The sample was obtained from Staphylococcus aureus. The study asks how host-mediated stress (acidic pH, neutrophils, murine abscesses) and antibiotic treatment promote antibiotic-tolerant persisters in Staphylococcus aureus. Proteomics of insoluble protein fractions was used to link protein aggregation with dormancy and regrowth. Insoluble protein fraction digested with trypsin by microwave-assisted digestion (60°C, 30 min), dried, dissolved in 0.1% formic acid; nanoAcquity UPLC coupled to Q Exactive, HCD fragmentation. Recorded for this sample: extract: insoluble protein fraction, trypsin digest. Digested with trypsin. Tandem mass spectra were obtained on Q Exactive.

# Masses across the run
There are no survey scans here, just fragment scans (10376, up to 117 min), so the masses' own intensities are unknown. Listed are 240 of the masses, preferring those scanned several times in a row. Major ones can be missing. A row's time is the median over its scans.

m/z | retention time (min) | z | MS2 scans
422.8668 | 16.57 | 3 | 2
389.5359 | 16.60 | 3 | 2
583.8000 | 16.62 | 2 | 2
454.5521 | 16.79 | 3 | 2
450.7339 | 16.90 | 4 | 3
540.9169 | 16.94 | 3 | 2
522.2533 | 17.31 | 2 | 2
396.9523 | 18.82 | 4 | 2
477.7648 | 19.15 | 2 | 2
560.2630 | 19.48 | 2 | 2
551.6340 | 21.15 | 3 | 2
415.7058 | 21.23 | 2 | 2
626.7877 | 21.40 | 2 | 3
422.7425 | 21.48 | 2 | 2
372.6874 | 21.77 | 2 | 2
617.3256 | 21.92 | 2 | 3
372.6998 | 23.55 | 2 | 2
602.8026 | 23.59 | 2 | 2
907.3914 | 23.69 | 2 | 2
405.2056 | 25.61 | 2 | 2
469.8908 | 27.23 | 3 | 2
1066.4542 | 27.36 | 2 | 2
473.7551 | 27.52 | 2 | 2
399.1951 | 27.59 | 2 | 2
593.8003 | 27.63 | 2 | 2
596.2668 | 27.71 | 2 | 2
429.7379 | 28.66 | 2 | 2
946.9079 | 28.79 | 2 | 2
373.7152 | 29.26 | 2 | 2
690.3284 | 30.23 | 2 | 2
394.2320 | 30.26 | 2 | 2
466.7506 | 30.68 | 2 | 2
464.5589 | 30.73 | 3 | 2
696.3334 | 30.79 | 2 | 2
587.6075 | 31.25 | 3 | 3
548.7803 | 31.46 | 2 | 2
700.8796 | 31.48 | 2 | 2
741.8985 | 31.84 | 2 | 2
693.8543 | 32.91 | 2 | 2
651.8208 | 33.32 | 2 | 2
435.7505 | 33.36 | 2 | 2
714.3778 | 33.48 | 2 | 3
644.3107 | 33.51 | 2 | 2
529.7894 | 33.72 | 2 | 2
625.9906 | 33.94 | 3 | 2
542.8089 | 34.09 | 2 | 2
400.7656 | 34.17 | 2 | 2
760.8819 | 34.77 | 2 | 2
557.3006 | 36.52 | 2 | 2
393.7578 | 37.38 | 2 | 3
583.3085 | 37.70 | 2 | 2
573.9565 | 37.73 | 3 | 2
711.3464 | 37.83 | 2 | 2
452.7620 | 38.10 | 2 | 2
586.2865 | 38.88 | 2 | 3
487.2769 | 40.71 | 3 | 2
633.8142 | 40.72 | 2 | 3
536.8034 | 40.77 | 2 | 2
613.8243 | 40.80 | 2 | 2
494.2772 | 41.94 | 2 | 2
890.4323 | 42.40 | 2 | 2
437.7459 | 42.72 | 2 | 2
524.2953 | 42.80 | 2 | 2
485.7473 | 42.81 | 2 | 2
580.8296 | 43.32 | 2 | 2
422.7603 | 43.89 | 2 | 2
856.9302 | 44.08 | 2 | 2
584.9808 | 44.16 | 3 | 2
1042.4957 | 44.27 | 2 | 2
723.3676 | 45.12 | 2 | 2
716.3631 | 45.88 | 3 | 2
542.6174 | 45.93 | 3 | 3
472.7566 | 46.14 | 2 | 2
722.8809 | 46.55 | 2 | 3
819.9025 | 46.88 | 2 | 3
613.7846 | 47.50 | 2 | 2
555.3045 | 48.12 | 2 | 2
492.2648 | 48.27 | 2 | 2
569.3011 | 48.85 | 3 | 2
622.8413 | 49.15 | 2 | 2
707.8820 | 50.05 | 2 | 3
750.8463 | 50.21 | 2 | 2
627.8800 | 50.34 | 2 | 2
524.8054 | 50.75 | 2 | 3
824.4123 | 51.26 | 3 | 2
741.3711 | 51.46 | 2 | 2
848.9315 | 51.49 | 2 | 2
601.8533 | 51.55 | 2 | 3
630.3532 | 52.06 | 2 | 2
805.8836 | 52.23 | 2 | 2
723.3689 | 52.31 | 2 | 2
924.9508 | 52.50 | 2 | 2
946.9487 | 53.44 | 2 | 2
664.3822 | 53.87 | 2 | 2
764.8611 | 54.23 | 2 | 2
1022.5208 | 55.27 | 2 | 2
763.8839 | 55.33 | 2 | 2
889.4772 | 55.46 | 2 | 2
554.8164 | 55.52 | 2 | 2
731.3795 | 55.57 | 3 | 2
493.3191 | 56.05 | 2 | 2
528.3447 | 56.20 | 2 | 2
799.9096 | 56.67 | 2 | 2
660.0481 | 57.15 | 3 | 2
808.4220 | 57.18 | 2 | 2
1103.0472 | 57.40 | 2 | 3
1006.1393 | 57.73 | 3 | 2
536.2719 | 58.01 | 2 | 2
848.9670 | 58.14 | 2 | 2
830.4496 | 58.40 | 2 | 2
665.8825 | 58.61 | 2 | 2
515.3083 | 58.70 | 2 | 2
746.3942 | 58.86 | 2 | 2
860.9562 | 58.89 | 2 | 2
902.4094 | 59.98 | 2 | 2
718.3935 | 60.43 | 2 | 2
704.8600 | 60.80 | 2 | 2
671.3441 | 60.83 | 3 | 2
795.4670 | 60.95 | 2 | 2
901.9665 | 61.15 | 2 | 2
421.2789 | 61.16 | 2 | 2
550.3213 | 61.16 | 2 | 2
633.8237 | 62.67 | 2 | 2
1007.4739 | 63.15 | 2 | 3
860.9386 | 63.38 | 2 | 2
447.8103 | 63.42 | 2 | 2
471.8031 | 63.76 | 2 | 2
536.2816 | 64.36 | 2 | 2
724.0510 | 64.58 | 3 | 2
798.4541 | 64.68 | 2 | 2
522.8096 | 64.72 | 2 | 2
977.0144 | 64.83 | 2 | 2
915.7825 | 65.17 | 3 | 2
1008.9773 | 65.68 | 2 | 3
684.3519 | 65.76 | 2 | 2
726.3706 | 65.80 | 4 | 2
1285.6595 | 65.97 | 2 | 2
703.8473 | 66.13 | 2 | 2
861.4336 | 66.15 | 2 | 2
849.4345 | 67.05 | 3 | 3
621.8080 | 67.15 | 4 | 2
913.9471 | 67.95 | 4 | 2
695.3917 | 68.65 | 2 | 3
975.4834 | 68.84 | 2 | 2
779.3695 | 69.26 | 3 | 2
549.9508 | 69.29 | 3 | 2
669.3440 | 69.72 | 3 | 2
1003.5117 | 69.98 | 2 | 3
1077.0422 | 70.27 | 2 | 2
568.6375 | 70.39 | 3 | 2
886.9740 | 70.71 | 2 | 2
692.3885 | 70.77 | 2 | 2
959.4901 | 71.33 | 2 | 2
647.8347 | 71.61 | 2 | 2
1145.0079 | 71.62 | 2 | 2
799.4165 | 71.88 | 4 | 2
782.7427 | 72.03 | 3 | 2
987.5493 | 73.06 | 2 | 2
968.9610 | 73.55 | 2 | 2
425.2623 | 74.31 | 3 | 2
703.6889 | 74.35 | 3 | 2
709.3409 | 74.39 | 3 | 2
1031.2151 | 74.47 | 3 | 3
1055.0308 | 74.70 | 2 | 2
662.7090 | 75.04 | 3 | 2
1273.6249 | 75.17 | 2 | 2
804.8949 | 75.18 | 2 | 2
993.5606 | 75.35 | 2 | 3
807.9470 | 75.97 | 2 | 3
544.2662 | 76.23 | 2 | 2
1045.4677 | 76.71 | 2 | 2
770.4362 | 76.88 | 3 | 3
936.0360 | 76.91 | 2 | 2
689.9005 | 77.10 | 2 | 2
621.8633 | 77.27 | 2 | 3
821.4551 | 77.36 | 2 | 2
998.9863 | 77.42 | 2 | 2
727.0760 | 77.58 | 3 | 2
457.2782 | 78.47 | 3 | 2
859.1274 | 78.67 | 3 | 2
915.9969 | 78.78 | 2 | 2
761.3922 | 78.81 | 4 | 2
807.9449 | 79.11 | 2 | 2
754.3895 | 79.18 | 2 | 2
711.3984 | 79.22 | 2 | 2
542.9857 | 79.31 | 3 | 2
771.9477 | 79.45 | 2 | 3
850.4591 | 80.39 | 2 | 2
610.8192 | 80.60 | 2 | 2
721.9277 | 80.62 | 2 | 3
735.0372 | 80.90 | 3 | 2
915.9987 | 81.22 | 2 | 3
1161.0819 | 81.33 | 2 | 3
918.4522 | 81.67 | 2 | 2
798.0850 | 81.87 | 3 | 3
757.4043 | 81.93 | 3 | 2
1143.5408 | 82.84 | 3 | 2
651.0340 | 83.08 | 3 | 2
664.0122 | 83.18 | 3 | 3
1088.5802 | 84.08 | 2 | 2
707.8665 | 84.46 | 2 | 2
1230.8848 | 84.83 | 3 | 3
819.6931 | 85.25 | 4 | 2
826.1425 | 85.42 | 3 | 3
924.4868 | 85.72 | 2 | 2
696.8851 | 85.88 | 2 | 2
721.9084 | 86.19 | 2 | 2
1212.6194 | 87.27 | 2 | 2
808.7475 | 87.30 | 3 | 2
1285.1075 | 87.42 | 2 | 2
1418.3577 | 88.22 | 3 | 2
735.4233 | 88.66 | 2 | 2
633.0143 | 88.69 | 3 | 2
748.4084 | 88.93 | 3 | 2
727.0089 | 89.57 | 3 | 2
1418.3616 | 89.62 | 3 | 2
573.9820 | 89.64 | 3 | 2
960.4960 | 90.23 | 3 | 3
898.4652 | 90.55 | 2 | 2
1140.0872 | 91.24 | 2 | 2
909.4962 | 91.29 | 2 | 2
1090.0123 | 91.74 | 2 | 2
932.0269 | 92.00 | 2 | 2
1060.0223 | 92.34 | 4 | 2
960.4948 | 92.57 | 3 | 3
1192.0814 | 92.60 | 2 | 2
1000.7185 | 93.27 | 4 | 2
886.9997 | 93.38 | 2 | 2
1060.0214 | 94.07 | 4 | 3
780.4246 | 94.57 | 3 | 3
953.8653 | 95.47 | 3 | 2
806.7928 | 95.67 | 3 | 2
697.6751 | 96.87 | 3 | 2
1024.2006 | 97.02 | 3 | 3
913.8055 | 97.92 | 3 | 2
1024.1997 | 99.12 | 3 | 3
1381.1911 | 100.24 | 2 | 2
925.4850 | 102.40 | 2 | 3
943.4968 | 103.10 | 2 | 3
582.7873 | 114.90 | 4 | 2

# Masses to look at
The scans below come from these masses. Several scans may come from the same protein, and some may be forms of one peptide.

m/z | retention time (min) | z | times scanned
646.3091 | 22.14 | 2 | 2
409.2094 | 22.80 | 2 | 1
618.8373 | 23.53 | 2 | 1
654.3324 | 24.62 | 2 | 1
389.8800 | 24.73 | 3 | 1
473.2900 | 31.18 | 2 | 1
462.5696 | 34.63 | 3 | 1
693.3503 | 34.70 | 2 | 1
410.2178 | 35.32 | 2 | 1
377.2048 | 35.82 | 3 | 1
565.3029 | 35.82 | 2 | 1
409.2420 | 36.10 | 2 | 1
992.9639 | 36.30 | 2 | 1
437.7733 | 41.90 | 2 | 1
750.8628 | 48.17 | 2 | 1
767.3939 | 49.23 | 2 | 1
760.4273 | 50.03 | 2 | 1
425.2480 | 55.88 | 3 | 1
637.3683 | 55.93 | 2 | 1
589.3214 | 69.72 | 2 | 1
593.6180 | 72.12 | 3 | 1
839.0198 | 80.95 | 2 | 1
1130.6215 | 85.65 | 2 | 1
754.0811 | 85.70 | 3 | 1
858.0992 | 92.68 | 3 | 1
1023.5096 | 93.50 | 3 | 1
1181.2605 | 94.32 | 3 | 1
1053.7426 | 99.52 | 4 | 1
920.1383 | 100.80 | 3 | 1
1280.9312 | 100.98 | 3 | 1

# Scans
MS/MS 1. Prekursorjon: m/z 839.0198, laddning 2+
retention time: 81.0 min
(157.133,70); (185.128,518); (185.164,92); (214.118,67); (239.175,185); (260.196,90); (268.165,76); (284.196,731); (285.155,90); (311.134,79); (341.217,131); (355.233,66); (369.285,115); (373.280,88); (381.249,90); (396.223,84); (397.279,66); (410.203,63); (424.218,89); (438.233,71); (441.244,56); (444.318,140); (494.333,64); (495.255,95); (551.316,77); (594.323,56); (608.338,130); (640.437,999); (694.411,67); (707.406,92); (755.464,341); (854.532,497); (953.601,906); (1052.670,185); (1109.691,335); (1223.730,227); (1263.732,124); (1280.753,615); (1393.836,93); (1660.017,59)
Ranked matches:
1. LAVIGNGVVVDPVALLK: 99%
Interpreted peaks:
260.196 y2
373.280 y3
444.318 y4
640.437 y6
755.464 y7
854.532 y8
953.601 y9
1052.670 y10
1109.691 y11
1223.730 y12
1280.753 y13
1393.836 y14
185.128 b2
284.196 b3
397.279 b4
1263.732 y13-NH3
551.316 b6-NH3
608.338 b7-NH3
707.406 b8-NH3
157.133 a2
369.285 a4
268.165 PVA internal
285.155 IGN internal
341.217 AVIG internal
355.233 GVVV internal
381.249 PVAL internal
494.333 PVALL internal

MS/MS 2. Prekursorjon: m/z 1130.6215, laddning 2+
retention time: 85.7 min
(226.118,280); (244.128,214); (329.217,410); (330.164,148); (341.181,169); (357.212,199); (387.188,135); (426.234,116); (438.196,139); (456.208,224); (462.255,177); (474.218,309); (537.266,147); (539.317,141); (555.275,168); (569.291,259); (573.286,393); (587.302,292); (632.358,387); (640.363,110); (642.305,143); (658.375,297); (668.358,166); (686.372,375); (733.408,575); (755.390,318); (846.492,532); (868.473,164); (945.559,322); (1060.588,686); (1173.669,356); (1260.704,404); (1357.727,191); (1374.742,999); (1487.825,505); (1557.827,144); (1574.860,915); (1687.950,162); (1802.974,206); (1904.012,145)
Ranked matches:
1. VSGITDLSINSIDVLTGLDTVK: 99%
Interpreted peaks:
462.255 y4
632.358 y6
733.408 y7
846.492 y8
945.559 y9
1060.588 y10
1173.669 y11
1260.704 y12
1374.742 y13
1487.825 y14
1574.860 y15
1687.950 y16
1802.974 y17
1904.012 y18
244.128 b3
357.212 b4
573.286 b6
686.372 b7
329.217 y3-H2O
1357.727 y13-NH3
1557.827 y15-NH3
226.118 b3-H2O
555.275 b6-H2O
668.358 b7-H2O
755.390 b8-H2O
868.473 b9-H2O
658.375 a7
330.164 ITD internal
387.188 GITD internal

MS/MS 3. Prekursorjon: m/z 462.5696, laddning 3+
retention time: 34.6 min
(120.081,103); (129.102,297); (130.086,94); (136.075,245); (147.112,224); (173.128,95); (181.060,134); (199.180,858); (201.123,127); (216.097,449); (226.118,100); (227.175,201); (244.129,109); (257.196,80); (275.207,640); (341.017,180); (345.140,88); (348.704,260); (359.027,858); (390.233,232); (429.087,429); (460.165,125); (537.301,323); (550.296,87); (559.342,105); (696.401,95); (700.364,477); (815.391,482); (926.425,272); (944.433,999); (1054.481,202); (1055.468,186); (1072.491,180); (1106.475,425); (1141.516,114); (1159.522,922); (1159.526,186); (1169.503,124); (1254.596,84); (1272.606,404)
Ranked matches:
1. ILSQEDYFDKK: 99%
Interpreted peaks:
147.112 y1
275.207 y2
390.233 y3
537.301 y4
700.364 y5
815.391 y6
944.433 y7
1072.491 y8
1159.526 y9
1272.606 y10
227.175 b2
129.102 y1-H2O
130.086 y1-NH3
257.196 y2-H2O
926.425 y7-H2O
1054.481 y8-H2O
1055.468 y8-NH3
1141.516 y9-H2O
1254.596 y10-H2O
199.180 a2
173.128 LS-CO internal
201.123 LS internal
216.097 SQ internal
244.129 DK internal
345.140 SQE internal
460.165 SQED internal
120.081 immonium F
136.075 immonium Y

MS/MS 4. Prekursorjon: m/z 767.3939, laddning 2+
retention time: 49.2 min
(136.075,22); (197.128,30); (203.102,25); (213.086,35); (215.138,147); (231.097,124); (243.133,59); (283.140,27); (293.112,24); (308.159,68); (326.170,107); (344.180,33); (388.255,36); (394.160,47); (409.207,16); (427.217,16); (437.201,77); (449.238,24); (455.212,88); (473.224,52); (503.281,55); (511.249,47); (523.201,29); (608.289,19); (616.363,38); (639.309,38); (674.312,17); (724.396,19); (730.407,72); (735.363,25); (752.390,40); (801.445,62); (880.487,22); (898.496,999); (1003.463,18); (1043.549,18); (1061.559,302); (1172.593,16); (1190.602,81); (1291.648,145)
Ranked matches:
1. EITEYPANLDQLK: 99%
Interpreted peaks:
388.255 y3
503.281 y4
616.363 y5
730.407 y6
801.445 y7
898.496 y8
1061.559 y9
1190.602 y10
1291.648 y11
243.133 b2
344.180 b3
473.224 b4
880.487 y8-H2O
1043.549 y9-H2O
1172.593 y10-H2O
326.170 b3-H2O
455.212 b4-H2O
215.138 a2
203.102 TE-CO internal
213.086 TE-H2O internal
231.097 TE internal
283.140 PAN internal
293.112 EY internal
394.160 TEY internal
511.249 PANLD internal
639.309 PANLDQ internal
136.075 immonium Y

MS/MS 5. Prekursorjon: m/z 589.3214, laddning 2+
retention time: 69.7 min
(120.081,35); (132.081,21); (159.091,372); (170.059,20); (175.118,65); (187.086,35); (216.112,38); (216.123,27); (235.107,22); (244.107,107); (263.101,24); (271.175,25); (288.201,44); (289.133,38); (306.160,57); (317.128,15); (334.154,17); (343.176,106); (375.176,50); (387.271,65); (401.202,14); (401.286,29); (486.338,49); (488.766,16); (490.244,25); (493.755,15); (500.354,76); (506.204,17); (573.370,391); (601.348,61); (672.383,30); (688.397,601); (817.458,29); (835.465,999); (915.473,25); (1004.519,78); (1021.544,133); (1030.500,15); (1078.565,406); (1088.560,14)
Ranked matches:
1. VGWFDSVVLR: 99%
Interpreted peaks:
175.118 y1
288.201 y2
387.271 y3
486.338 y4
573.370 y5
688.397 y6
835.465 y7
1021.544 y8
1078.565 y9
343.176 b3
490.244 b4
271.175 y2-NH3
817.458 y7-H2O
1004.519 y8-NH3
216.112 GW-CO internal
235.107 FD-CO internal
244.107 GW internal
263.101 FD internal
306.160 WF-CO internal
334.154 WF internal
401.202 DSVV internal
506.204 GWFD internal
120.081 immonium F
159.091 immonium W

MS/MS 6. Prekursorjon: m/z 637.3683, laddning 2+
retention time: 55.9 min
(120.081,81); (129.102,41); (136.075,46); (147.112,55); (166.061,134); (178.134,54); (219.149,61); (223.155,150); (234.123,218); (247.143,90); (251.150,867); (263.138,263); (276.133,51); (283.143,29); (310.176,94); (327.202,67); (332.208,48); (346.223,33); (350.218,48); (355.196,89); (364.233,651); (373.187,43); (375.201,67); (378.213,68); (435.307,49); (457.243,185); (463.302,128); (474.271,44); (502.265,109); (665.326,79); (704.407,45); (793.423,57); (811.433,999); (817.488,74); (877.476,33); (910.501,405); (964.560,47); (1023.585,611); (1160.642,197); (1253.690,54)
Ranked matches:
1. LHLVPSGIFYK: 99%
Interpreted peaks:
147.112 y1
310.176 y2
457.243 y3
811.433 y7
910.501 y8
1023.585 y9
1160.642 y10
251.150 b2
364.233 b3
463.302 b4
704.407 b7
817.488 b8
964.560 b9
129.102 y1-H2O
793.423 y7-H2O
346.223 b3-H2O
223.155 a2
435.307 a4
350.218 HLV internal
355.196 PSGI internal
502.265 PSGIF internal
665.326 PSGIFY internal
120.081 immonium F
136.075 immonium Y

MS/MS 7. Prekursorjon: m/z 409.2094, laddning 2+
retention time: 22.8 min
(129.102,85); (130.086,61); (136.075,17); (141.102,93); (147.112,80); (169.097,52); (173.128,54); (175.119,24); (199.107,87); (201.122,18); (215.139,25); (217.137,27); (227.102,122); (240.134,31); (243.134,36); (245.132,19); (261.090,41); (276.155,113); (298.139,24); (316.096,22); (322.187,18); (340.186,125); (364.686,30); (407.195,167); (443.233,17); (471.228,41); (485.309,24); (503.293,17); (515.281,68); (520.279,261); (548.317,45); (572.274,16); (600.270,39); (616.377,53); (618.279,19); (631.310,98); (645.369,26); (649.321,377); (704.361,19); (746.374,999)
Ranked matches:
1. APEIMEK: 99%
Interpreted peaks:
147.112 y1
276.155 y2
407.195 y3
520.279 y4
649.321 y5
746.374 y6
169.097 b2
298.139 b3
129.102 y1-H2O
130.086 y1-NH3
631.310 y5-H2O
364.686 y6-H2O(2+)
141.102 a2
199.107 PE-CO internal
215.139 EI-CO internal
217.137 IM-CO internal
227.102 PE internal
243.134 EI internal
245.132 IM internal
261.090 ME internal
340.186 PEI internal
471.228 PEIM internal
600.270 PEIME internal

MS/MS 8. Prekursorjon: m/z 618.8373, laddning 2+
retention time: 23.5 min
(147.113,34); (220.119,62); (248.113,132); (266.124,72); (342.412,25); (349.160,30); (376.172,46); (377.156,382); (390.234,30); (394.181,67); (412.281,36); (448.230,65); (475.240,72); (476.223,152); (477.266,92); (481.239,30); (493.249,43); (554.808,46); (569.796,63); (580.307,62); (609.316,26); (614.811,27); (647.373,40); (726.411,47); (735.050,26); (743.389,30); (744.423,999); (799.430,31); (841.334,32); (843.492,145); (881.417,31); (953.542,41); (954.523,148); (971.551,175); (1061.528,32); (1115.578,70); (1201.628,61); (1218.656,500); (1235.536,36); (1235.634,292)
Ranked matches:
1. QHQVPGISGSVK: 99%
Interpreted peaks:
147.113 y1
390.234 y4
477.266 y5
647.373 y7
744.423 y8
843.492 y9
971.551 y10
554.808 y11(2+)
266.124 b2
394.181 b3
493.249 b4
726.411 y8-H2O
953.542 y10-H2O
954.523 y10-NH3
248.113 b2-H2O
376.172 b3-H2O
377.156 b3-NH3
475.240 b4-H2O
476.223 b4-NH3
743.389 b7-NH3

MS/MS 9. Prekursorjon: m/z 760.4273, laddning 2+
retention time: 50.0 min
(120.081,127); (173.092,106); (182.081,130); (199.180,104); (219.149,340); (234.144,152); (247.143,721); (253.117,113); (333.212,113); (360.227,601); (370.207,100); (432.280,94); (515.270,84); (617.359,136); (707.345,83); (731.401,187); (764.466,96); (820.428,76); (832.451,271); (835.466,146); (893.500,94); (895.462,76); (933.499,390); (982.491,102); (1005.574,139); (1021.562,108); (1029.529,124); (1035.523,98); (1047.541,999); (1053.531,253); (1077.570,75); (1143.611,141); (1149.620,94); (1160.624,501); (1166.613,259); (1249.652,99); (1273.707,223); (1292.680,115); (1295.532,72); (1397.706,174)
Ranked matches:
1. VFLINTTNGQVVSK: 99%
Interpreted peaks:
234.144 y2
333.212 y3
432.280 y4
617.359 y6
731.401 y7
832.451 y8
933.499 y9
1047.541 y10
1160.624 y11
1273.707 y12
247.143 b2
360.227 b3
1029.529 y10-H2O
515.270 y10-H2O(2+)
219.149 a2
120.081 immonium F

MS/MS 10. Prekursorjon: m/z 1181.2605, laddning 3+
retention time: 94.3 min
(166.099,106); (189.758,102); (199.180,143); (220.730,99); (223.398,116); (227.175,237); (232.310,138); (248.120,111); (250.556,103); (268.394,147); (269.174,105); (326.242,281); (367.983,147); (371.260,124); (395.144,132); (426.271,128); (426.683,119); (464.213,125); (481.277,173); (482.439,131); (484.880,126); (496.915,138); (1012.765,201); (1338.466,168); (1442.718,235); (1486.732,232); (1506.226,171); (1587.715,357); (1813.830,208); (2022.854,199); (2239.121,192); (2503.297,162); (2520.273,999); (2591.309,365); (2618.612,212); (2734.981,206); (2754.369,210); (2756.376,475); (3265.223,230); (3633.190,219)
Ranked matches:
1. LIVMDSEYAPAIGAAILGAVSGGAHNSINDAVDAMK: 60%
2. other: 40%
Interpreted peaks:
464.213 y4
1813.830 y19
2239.121 y24
2520.273 y27
2591.309 y28
2754.369 y29
227.175 b2
326.242 b3
199.180 a2
481.277 PAIGAA internal

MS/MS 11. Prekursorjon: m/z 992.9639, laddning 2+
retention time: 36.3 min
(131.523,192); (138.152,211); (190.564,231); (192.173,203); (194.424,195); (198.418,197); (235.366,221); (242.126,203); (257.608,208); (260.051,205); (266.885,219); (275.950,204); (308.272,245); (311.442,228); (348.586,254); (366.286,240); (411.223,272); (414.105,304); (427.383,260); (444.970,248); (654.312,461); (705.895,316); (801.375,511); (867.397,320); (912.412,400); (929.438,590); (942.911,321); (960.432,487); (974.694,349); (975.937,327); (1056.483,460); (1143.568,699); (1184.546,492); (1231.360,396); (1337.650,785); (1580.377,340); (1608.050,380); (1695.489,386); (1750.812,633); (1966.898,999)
Ranked matches:
1. FSGGNNAGHTIQFGGETYK: 90%
Interpreted peaks:
411.223 y3
654.312 y6
801.375 y7
929.438 y8
1143.568 y10
1337.650 y12
1750.812 y17
1056.483 b11
1184.546 b12
912.412 y8-NH3
867.397 y17-NH3(2+)

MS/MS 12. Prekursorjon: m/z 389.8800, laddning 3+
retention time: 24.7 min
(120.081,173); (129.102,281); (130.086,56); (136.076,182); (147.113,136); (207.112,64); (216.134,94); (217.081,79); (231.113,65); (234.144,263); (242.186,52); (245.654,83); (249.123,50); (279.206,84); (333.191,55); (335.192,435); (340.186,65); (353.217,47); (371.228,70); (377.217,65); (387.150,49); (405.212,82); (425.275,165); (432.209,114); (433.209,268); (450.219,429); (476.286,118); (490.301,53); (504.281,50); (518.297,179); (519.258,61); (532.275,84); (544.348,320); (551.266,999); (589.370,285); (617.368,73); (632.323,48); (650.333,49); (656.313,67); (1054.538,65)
Ranked matches:
1. LKEFVTDTSK: 99%
Interpreted peaks:
147.113 y1
234.144 y2
335.192 y3
450.219 y4
551.266 y5
650.333 y6
1054.538 y9
242.186 b2
371.228 b3
518.297 b4
617.368 b5
129.102 y1-H2O
130.086 y1-NH3
216.134 y2-H2O
432.209 y4-H2O
632.323 y6-H2O
519.258 y9-NH3(2+)
353.217 b3-H2O
490.301 a4
589.370 a5
217.081 TD internal
405.212 KEF internal
504.281 KEFV internal
120.081 immonium F

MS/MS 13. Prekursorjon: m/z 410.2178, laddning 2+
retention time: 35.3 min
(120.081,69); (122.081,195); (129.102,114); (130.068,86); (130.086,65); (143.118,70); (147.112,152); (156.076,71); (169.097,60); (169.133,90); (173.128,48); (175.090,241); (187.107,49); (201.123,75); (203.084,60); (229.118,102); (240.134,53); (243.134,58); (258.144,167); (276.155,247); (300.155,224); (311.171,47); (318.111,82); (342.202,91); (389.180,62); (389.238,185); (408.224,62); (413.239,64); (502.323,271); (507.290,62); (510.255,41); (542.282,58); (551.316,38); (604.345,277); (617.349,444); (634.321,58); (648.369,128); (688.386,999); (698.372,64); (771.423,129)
Ranked matches:
1. MADLLEK: 99%
Interpreted peaks:
147.112 y1
276.155 y2
389.238 y3
502.323 y4
617.349 y5
688.386 y6
203.084 b2
318.111 b3
129.102 y1-H2O
130.086 y1-NH3
258.144 y2-H2O
175.090 a2
201.123 DL-CO internal
229.118 DL internal
243.134 LE internal
300.155 ADL internal
342.202 DLL internal
413.239 ADLL internal

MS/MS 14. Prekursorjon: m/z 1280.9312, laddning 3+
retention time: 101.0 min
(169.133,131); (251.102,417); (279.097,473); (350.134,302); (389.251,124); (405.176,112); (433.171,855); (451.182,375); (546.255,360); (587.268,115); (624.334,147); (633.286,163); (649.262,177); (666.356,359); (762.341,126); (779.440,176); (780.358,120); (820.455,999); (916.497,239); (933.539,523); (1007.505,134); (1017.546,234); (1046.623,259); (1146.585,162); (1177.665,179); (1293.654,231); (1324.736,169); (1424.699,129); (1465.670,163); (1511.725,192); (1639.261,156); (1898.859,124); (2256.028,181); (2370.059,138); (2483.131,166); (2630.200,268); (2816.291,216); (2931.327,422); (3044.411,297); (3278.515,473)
Ranked matches:
1. DYATISFLNWFLDEQVEEESMFETHINYLTR: 98%
Interpreted peaks:
389.251 y3
666.356 y5
779.440 y6
916.497 y7
1017.546 y8
1146.585 y9
1293.654 y10
1424.699 y11
1511.725 y12
1898.859 y15
2370.059 y19
2483.131 y20
2630.200 y21
2816.291 y22
1465.670 y23(2+)
1639.261 y26(2+)
279.097 b2
350.134 b3
451.182 b4
433.171 b4-H2O
546.255 b5-H2O
633.286 b6-H2O
780.358 b7-H2O
251.102 a2

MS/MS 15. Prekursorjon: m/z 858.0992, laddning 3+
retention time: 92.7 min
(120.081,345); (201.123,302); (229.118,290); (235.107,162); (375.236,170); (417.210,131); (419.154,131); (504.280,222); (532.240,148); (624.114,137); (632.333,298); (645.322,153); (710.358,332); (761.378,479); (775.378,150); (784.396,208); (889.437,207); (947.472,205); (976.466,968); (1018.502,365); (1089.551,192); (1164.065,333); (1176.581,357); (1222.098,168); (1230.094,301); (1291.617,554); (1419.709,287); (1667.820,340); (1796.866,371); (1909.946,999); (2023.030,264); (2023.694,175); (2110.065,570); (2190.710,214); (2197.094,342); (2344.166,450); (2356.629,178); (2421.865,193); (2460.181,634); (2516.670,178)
Ranked matches:
1. IDFSSILETFKDSLSQEQEVTR: 99%
Interpreted peaks:
375.236 y3
504.280 y4
632.333 y5
761.378 y6
889.437 y7
976.466 y8
1089.551 y9
1176.581 y10
1291.617 y11
1419.709 y12
710.358 y12(2+)
1667.820 y14
1796.866 y15
1909.946 y16
2023.030 y17
2110.065 y18
2197.094 y19
2344.166 y20
1230.094 y21(2+)
229.118 b2
775.378 y13-NH3(2+)
1164.065 y20-NH3(2+)
532.240 b5-H2O
645.322 b6-H2O
201.123 a2
235.107 FS internal
120.081 immonium F

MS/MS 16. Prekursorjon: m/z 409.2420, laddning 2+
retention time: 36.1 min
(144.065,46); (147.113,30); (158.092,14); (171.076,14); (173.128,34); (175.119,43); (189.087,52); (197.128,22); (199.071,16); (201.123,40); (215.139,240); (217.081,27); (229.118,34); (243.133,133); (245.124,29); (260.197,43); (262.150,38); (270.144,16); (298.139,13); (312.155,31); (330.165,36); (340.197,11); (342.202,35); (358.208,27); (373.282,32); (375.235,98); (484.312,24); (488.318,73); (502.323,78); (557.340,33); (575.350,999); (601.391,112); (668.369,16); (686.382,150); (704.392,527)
Ranked matches:
1. IESLLSR: 99%
Interpreted peaks:
175.119 y1
262.150 y2
375.235 y3
488.318 y4
575.350 y5
704.392 y6
243.133 b2
330.165 b3
158.092 y1-NH3
245.124 y2-NH3
358.208 y3-NH3
557.340 y5-H2O
686.382 y6-H2O
312.155 b3-H2O
215.139 a2
173.128 SL-CO internal
189.087 ES-CO internal
199.071 ES-H2O internal
201.123 SL internal
217.081 ES internal

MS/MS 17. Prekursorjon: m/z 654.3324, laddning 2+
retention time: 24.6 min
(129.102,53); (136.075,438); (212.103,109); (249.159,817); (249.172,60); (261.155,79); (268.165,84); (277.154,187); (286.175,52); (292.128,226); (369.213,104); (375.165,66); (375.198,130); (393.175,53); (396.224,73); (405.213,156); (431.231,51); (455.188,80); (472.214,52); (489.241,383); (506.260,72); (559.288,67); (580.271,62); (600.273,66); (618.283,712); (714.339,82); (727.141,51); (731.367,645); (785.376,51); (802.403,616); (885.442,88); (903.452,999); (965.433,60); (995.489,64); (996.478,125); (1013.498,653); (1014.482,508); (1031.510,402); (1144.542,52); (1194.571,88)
Ranked matches:
1. LYQTAIENNNK: 99%
Interpreted peaks:
261.155 y2
375.198 y3
489.241 y4
618.283 y5
731.367 y6
802.403 y7
903.452 y8
1031.510 y9
1194.571 y10
277.154 b2
405.213 b3
506.260 b4
129.102 y1-H2O
472.214 y4-NH3
600.273 y5-H2O
714.339 y6-NH3
785.376 y7-NH3
885.442 y8-H2O
1013.498 y9-H2O
1014.482 y9-NH3
559.288 b5-H2O
249.159 a2
268.165 TAI-H2O internal
286.175 TAI internal
292.128 YQ internal
375.165 YQT-H2O internal
393.175 YQT internal
136.075 immonium Y

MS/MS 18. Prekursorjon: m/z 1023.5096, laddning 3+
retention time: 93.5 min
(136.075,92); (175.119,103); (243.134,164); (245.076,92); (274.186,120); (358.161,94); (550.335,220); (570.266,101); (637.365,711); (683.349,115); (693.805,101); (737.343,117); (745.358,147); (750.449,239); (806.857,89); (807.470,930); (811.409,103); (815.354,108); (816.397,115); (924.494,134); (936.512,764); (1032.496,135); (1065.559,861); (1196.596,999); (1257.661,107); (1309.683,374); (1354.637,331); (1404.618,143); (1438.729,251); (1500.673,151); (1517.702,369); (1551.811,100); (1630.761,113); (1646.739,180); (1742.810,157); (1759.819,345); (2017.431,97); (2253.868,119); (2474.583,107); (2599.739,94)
Ranked matches:
1. IPHTYALQNSNDYLEIMEEGISYIVR: 98%
Interpreted peaks:
175.119 y1
274.186 y2
550.335 y4
637.365 y5
750.449 y6
807.470 y7
936.512 y8
1065.559 y9
1196.596 y10
1309.683 y11
1438.729 y12
1551.811 y13
683.349 b6
924.494 b8
1354.637 b12
1517.702 b13
1759.819 b15
1500.673 b13-NH3
1742.810 b15-NH3
243.134 LE internal
570.266 PHTYA internal
136.075 immonium Y

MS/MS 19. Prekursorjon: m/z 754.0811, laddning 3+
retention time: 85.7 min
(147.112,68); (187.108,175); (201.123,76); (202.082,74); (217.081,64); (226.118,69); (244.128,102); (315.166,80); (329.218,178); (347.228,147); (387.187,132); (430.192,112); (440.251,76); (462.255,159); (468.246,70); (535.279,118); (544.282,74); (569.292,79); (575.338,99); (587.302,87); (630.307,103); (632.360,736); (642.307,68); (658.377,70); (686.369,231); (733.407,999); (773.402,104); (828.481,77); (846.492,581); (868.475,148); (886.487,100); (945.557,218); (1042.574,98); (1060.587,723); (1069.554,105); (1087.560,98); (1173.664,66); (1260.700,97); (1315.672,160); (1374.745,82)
The same neutral mass as scan 2, at another charge and at about the same time. The peaks in common include that scan's y6, y7, y8, y9, y10, y11, y12 and y13.
Ranked matches:
1. VSGITDLSINSIDVLTGLDTVK: 99%
Interpreted peaks:
147.112 y1
347.228 y3
462.255 y4
575.338 y5
632.360 y6
733.407 y7
846.492 y8
945.557 y9
1060.587 y10
1173.664 y11
1260.700 y12
1374.745 y13
187.108 b2
244.128 b3
686.369 b7
773.402 b8
886.487 b9
1087.560 b11
1315.672 b13
329.218 y3-H2O
828.481 y8-H2O
1042.574 y10-H2O
226.118 b3-H2O
440.251 b5-H2O
868.475 b9-H2O
1069.554 b11-H2O
658.377 a7
201.123 LS internal
202.082 NS internal
217.081 TD internal
315.166 SIN internal
387.187 GITD internal
430.192 NSID internal

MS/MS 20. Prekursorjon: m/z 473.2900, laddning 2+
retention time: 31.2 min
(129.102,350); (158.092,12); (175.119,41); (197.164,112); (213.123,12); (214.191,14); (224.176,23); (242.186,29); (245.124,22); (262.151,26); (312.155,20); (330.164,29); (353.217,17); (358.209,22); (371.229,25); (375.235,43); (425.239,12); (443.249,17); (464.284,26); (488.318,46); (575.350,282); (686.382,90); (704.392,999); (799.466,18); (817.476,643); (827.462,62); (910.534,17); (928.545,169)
Against scan 16, this peptide measures about 128.10 Da heavier. The peaks in common include scan 16's y1, y2, y3, y4, y5 and y6. Moved by the same mass: that scan's b2 to 371.229 (b3 here).
Ranked matches:
1. KIESLLSR: 99%
Interpreted peaks:
175.119 y1
262.151 y2
375.235 y3
488.318 y4
575.350 y5
704.392 y6
817.476 y7
242.186 b2
371.229 b3
158.092 y1-NH3
245.124 y2-NH3
358.209 y3-NH3
686.382 y6-H2O
799.466 y7-H2O
224.176 b2-H2O
353.217 b3-H2O
214.191 a2
464.284 parent-H2O(2+)
312.155 IES-H2O internal
330.164 IES internal
443.249 IESL internal

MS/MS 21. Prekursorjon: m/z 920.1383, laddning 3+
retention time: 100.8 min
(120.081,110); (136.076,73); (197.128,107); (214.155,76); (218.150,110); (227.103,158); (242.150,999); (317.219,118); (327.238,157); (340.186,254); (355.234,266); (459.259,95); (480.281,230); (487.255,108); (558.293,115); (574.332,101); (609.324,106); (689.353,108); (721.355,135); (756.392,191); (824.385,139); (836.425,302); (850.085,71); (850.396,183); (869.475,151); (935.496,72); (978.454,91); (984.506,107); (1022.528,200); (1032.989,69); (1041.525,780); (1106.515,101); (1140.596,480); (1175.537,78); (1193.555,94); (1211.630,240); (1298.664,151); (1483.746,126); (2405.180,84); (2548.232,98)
Ranked matches:
1. GAIIPELFAYEAGQSAVGDLFEYVAK: 99%
Interpreted peaks:
218.150 y2
317.219 y3
480.281 y4
609.324 y5
756.392 y6
869.475 y7
984.506 y8
1041.525 y9
1140.596 y10
1211.630 y11
1298.664 y12
1483.746 y14
1032.989 y19(2+)
242.150 b3
355.234 b4
214.155 a3
327.238 a4
227.103 PE internal
340.186 IPE internal
487.255 PELF internal
558.293 PELFA internal
721.355 PELFAY internal
120.081 immonium F
136.076 immonium Y

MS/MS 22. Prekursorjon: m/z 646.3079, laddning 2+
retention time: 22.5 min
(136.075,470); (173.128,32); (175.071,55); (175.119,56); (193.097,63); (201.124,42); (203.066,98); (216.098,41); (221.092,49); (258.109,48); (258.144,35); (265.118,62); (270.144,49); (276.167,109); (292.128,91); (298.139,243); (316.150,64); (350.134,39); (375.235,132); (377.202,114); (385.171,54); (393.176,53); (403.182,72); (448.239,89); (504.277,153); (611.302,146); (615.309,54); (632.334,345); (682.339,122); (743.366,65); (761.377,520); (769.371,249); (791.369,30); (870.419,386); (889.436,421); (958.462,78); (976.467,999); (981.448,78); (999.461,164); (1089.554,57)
Relative to scan 15, this peptide measures about 1280.67 Da lighter. Recurring here: scan 15's y3, y4, y5, y6, y7, y8 and y9.
Ranked matches:
1. DSLSQEQEVTR: 99%
Interpreted peaks:
175.119 y1
276.167 y2
375.235 y3
504.277 y4
632.334 y5
761.377 y6
889.436 y7
976.467 y8
1089.554 y9
203.066 b2
316.150 b3
403.182 b4
615.309 y5-NH3
743.366 y6-H2O
958.462 y8-H2O
298.139 b3-H2O
385.171 b4-H2O
175.071 a2
173.128 SL-CO internal
201.124 SL internal
216.098 SQ internal
258.109 QE internal

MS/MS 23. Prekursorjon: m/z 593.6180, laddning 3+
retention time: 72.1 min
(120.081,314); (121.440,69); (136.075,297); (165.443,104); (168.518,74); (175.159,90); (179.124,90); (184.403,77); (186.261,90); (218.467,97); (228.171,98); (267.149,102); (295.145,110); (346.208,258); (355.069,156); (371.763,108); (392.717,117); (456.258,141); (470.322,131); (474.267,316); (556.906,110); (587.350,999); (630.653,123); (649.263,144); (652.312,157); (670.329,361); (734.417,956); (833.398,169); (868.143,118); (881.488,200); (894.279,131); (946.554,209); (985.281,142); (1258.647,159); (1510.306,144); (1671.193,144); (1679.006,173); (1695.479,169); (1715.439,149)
Ranked matches:
1. ESYEGFANFFIQQAK: 90%
Interpreted peaks:
346.208 y3
474.267 y4
587.350 y5
734.417 y6
881.488 y7
456.258 y4-H2O
267.149 FF-CO internal
295.145 FF internal
120.081 immonium F
136.075 immonium Y

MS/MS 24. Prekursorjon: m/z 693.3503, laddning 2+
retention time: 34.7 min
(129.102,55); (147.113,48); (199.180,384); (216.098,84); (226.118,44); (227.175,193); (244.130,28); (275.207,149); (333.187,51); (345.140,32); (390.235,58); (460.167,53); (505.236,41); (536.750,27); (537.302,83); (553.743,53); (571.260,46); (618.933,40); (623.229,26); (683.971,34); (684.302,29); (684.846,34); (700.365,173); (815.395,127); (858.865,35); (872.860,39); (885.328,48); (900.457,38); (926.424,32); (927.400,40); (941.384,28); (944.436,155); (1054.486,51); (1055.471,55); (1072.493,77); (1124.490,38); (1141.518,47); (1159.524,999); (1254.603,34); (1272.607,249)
Same neutral mass as scan 3, at another charge and at about the same time. Shared peaks include scan 3's y3, y4, y5, y6, y7, y8, y9 and y10.
Ranked matches:
1. ILSQEDYFDKK: 99%
Interpreted peaks:
147.113 y1
275.207 y2
390.235 y3
537.302 y4
700.365 y5
815.395 y6
944.436 y7
1072.493 y8
536.750 y8(2+)
1159.524 y9
1272.607 y10
227.175 b2
129.102 y1-H2O
926.424 y7-H2O
927.400 y7-NH3
1054.486 y8-H2O
1055.471 y8-NH3
1141.518 y9-H2O
571.260 y9-H2O(2+)
1254.603 y10-H2O
199.180 a2
216.098 SQ internal
244.130 DK internal
345.140 SQE internal
460.167 SQED internal

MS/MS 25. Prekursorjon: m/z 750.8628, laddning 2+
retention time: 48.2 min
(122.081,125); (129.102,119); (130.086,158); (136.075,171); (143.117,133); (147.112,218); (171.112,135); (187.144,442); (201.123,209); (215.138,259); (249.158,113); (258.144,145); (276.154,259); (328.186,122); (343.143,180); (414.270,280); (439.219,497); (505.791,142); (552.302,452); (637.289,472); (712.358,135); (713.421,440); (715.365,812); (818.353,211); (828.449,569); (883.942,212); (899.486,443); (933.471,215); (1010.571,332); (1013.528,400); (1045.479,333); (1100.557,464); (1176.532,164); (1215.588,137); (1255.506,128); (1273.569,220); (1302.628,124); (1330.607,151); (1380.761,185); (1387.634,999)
Ranked matches:
1. IGDDSNALYLYEK: 99%
Interpreted peaks:
147.112 y1
276.154 y2
439.219 y3
552.302 y4
715.365 y5
828.449 y6
899.486 y7
1013.528 y8
1100.557 y9
1215.588 y10
1330.607 y11
1387.634 y12
171.112 b2
129.102 y1-H2O
130.086 y1-NH3
1045.479 b10-NH3
143.117 a2
258.144 a3
136.075 immonium Y

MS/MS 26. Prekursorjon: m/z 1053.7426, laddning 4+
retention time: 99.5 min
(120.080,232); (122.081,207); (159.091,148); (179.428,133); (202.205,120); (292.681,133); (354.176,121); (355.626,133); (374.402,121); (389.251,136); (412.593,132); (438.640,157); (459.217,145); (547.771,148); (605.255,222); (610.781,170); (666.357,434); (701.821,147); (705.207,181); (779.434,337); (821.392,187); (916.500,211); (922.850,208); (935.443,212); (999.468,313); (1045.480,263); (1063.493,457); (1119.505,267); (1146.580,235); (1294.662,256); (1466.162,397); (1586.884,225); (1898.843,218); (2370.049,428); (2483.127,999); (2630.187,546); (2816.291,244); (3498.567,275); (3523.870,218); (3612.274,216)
Against scan 14, the neutral mass is about 371.17 Da heavier. Recurring here: scan 14's y6, y7, y9, y15, y19, y20, y21 and y22.
Ranked matches:
1. QDKDYATISFLNWFLDEQVEEESMFETHINYLTR: 75%
2. QDKDYATISFLNWFLDEQVEEEAM[+15.9949]FETHINYLTR: 15%
Interpreted peaks for the leading candidate:
389.251 y3
666.357 y5
779.434 y6
916.500 y7
1146.580 y9
1898.843 y15
999.468 y16(2+)
1063.493 y17(2+)
2370.049 y19
2483.127 y20
2630.187 y21
2816.291 y22
935.443 b8
1119.505 y18-NH3(2+)
354.176 b3-H2O
459.217 b8-H2O(2+)
120.080 immonium F
159.091 immonium W

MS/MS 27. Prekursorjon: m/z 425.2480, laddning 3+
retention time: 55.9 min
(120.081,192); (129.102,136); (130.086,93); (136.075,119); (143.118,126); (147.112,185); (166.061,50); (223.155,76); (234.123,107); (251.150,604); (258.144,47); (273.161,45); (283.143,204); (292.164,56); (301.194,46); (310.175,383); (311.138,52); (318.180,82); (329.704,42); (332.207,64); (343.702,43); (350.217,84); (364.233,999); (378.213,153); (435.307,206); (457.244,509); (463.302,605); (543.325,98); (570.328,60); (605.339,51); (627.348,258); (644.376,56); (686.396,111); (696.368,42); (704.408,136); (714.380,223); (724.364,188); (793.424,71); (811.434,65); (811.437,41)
Same neutral mass as scan 6, in a different charge state and at about the same time. Recurring here: scan 6's b2, b3, b4, b7, y1, y2, y3 and y7.
Ranked matches:
1. LHLVPSGIFYK: 99%
Interpreted peaks:
147.112 y1
310.175 y2
457.244 y3
570.328 y4
627.348 y5
714.380 y6
811.434 y7
251.150 b2
364.233 b3
463.302 b4
704.408 b7
129.102 y1-H2O
130.086 y1-NH3
292.164 y2-H2O
696.368 y6-H2O
793.424 y7-H2O
686.396 b7-H2O
343.702 b7-H2O(2+)
223.155 a2
435.307 a4
258.144 SGI internal
283.143 FY-CO internal
311.138 FY internal
318.180 GIF internal
350.217 HLV internal
120.081 immonium F
136.075 immonium Y

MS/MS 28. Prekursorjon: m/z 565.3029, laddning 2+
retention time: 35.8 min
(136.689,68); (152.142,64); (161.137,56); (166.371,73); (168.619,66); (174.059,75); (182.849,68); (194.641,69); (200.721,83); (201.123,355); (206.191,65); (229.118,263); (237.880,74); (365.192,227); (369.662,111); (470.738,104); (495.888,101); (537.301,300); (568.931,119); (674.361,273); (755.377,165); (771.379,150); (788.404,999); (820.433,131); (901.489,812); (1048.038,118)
Ranked matches:
1. DIINHLNYK: 99%
Interpreted peaks:
537.301 y4
674.361 y5
788.404 y6
901.489 y7
229.118 b2
820.433 b7
771.379 y6-NH3
201.123 a2
365.192 INH internal

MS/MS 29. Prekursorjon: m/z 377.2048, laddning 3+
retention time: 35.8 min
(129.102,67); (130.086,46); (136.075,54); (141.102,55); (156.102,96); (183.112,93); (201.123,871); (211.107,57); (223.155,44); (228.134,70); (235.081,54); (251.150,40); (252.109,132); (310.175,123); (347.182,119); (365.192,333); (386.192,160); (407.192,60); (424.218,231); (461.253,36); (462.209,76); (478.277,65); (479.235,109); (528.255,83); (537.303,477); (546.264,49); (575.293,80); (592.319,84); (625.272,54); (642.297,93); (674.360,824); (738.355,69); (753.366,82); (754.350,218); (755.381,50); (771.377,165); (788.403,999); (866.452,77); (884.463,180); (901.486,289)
The same neutral mass as scan 28, at another charge and at about the same time. Shared peaks include that scan's y4, y5, y6 and y7.
Ranked matches:
1. DIINHLNYK: 99%
Interpreted peaks:
310.175 y2
424.218 y3
537.303 y4
674.360 y5
788.403 y6
901.486 y7
129.102 y1-H2O
130.086 y1-NH3
407.192 y3-NH3
771.377 y6-NH3
386.192 y6-NH3(2+)
884.463 y7-NH3
211.107 b2-H2O
575.293 b5-H2O
201.123 a2
223.155 HL-CO internal
228.134 IN internal
251.150 HL internal
252.109 NH internal
365.192 INH internal
478.277 IINH internal
479.235 NHLN internal
528.255 HLNY internal
136.075 immonium Y

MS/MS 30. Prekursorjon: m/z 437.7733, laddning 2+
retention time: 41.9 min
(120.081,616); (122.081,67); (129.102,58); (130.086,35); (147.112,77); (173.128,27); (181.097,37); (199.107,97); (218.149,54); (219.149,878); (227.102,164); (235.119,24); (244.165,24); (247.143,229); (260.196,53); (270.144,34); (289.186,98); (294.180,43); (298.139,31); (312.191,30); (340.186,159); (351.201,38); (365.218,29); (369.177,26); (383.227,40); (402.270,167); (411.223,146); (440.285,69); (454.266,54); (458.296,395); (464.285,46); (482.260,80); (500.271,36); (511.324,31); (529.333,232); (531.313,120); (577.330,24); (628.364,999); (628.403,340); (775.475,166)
Ranked matches:
1. VFVAPTIK: 99%
Interpreted peaks:
147.112 y1
260.196 y2
458.296 y4
529.333 y5
628.403 y6
775.475 y7
247.143 b2
129.102 y1-H2O
130.086 y1-NH3
440.285 y4-H2O
511.324 y5-H2O
219.149 a2
181.097 PT-H2O internal
199.107 PT internal
270.144 APT internal
294.180 PTI-H2O internal
312.191 PTI internal
383.227 APTI internal
120.081 immonium F
Apparently also in the isolation window: VFPELAAK [z=2] - y2 218.149, y3 289.186, y4 402.270, y5 531.313, y6 628.364

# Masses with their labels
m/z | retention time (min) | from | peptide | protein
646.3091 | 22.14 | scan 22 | DSLSQEQEVTR | ftnA
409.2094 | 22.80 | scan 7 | APEIMEK | araB
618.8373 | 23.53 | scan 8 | QHQVPGISGSVK | araB
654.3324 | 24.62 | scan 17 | LYQTAIENNNK | araB
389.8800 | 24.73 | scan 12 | LKEFVTDTSK | purA
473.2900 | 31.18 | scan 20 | KIESLLSR | sarA
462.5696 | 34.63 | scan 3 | ILSQEDYFDKK | sarA
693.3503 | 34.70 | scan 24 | ILSQEDYFDKK | sarA
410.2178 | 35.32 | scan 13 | MADLLEK | purA
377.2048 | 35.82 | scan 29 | DIINHLNYK | sarA
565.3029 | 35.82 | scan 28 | DIINHLNYK | sarA
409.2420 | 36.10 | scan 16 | IESLLSR | sarA
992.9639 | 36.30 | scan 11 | FSGGNNAGHTIQFGGETYK | purA
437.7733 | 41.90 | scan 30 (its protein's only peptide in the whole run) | VFVAPTIK | Metal-dependent hydrolase (A0AA40MJI1) (rests on one peptide)
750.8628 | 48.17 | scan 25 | IGDDSNALYLYEK | ftnA
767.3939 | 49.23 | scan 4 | EITEYPANLDQLK | purA
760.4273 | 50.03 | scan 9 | VFLINTTNGQVVSK | araB
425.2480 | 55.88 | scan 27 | LHLVPSGIFYK | purA
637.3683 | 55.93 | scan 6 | LHLVPSGIFYK | purA
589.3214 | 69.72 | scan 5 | VGWFDSVVLR | purA
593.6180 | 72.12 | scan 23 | ESYEGFANFFIQQAK | ftnA
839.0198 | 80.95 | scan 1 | LAVIGNGVVVDPVALLK | purA
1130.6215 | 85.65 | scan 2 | VSGITDLSINSIDVLTGLDTVK | purA
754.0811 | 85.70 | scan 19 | VSGITDLSINSIDVLTGLDTVK | purA
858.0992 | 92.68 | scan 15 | IDFSSILETFKDSLSQEQEVTR | ftnA
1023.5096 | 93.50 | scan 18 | IPHTYALQNSNDYLEIMEEGISYIVR | araB
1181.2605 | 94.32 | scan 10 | LIVMDSEYAPAIGAAILGAVSGGAHNSINDAVDAMK (uncertain) | araB, if the peptide is right
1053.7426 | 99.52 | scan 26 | QDKDYATISFLNWFLDEQVEEESMFETHINYLTR (uncertain) | ftnA, if the peptide is right
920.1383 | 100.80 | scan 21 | GAIIPELFAYEAGQSAVGDLFEYVAK | araB
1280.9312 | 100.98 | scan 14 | DYATISFLNWFLDEQVEEESMFETHINYLTR | ftnA

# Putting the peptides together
- Scans 1, 2, 4, 5, 6, 11, 12, 13, 19 and 27: 8 peptides of Adenylosuccinate synthetase (purA, P65884). These scans cover residues 33-62, 65-81, 147-153, 196-205, 306-315, 320-341 and 352-364 of its 427 residues.
- Scans 3, 16, 20, 24, 28 and 29: 4 peptides of Transcriptional regulator SarA (sarA, P0C1U6). These scans cover residues 55-63, 73-83 and 103-110 of its 124 residues.
- Scans 7, 8, 9, 17, 18 and 21: 6 peptides of Ribulokinase (araB, P63549). These scans cover residues 16-29, 48-73, 133-143, 168-174 and 301-338 of its 545 residues. Scan 10 may belong here too.
- Scans 14, 15, 22, 23 and 25: 5 peptides of Bacterial non-heme ferritin (ftnA, Q99SZ3). These scans cover residues 34-48, 78-99 and 113-156 of its 166 residues. Scan 26 may belong here too.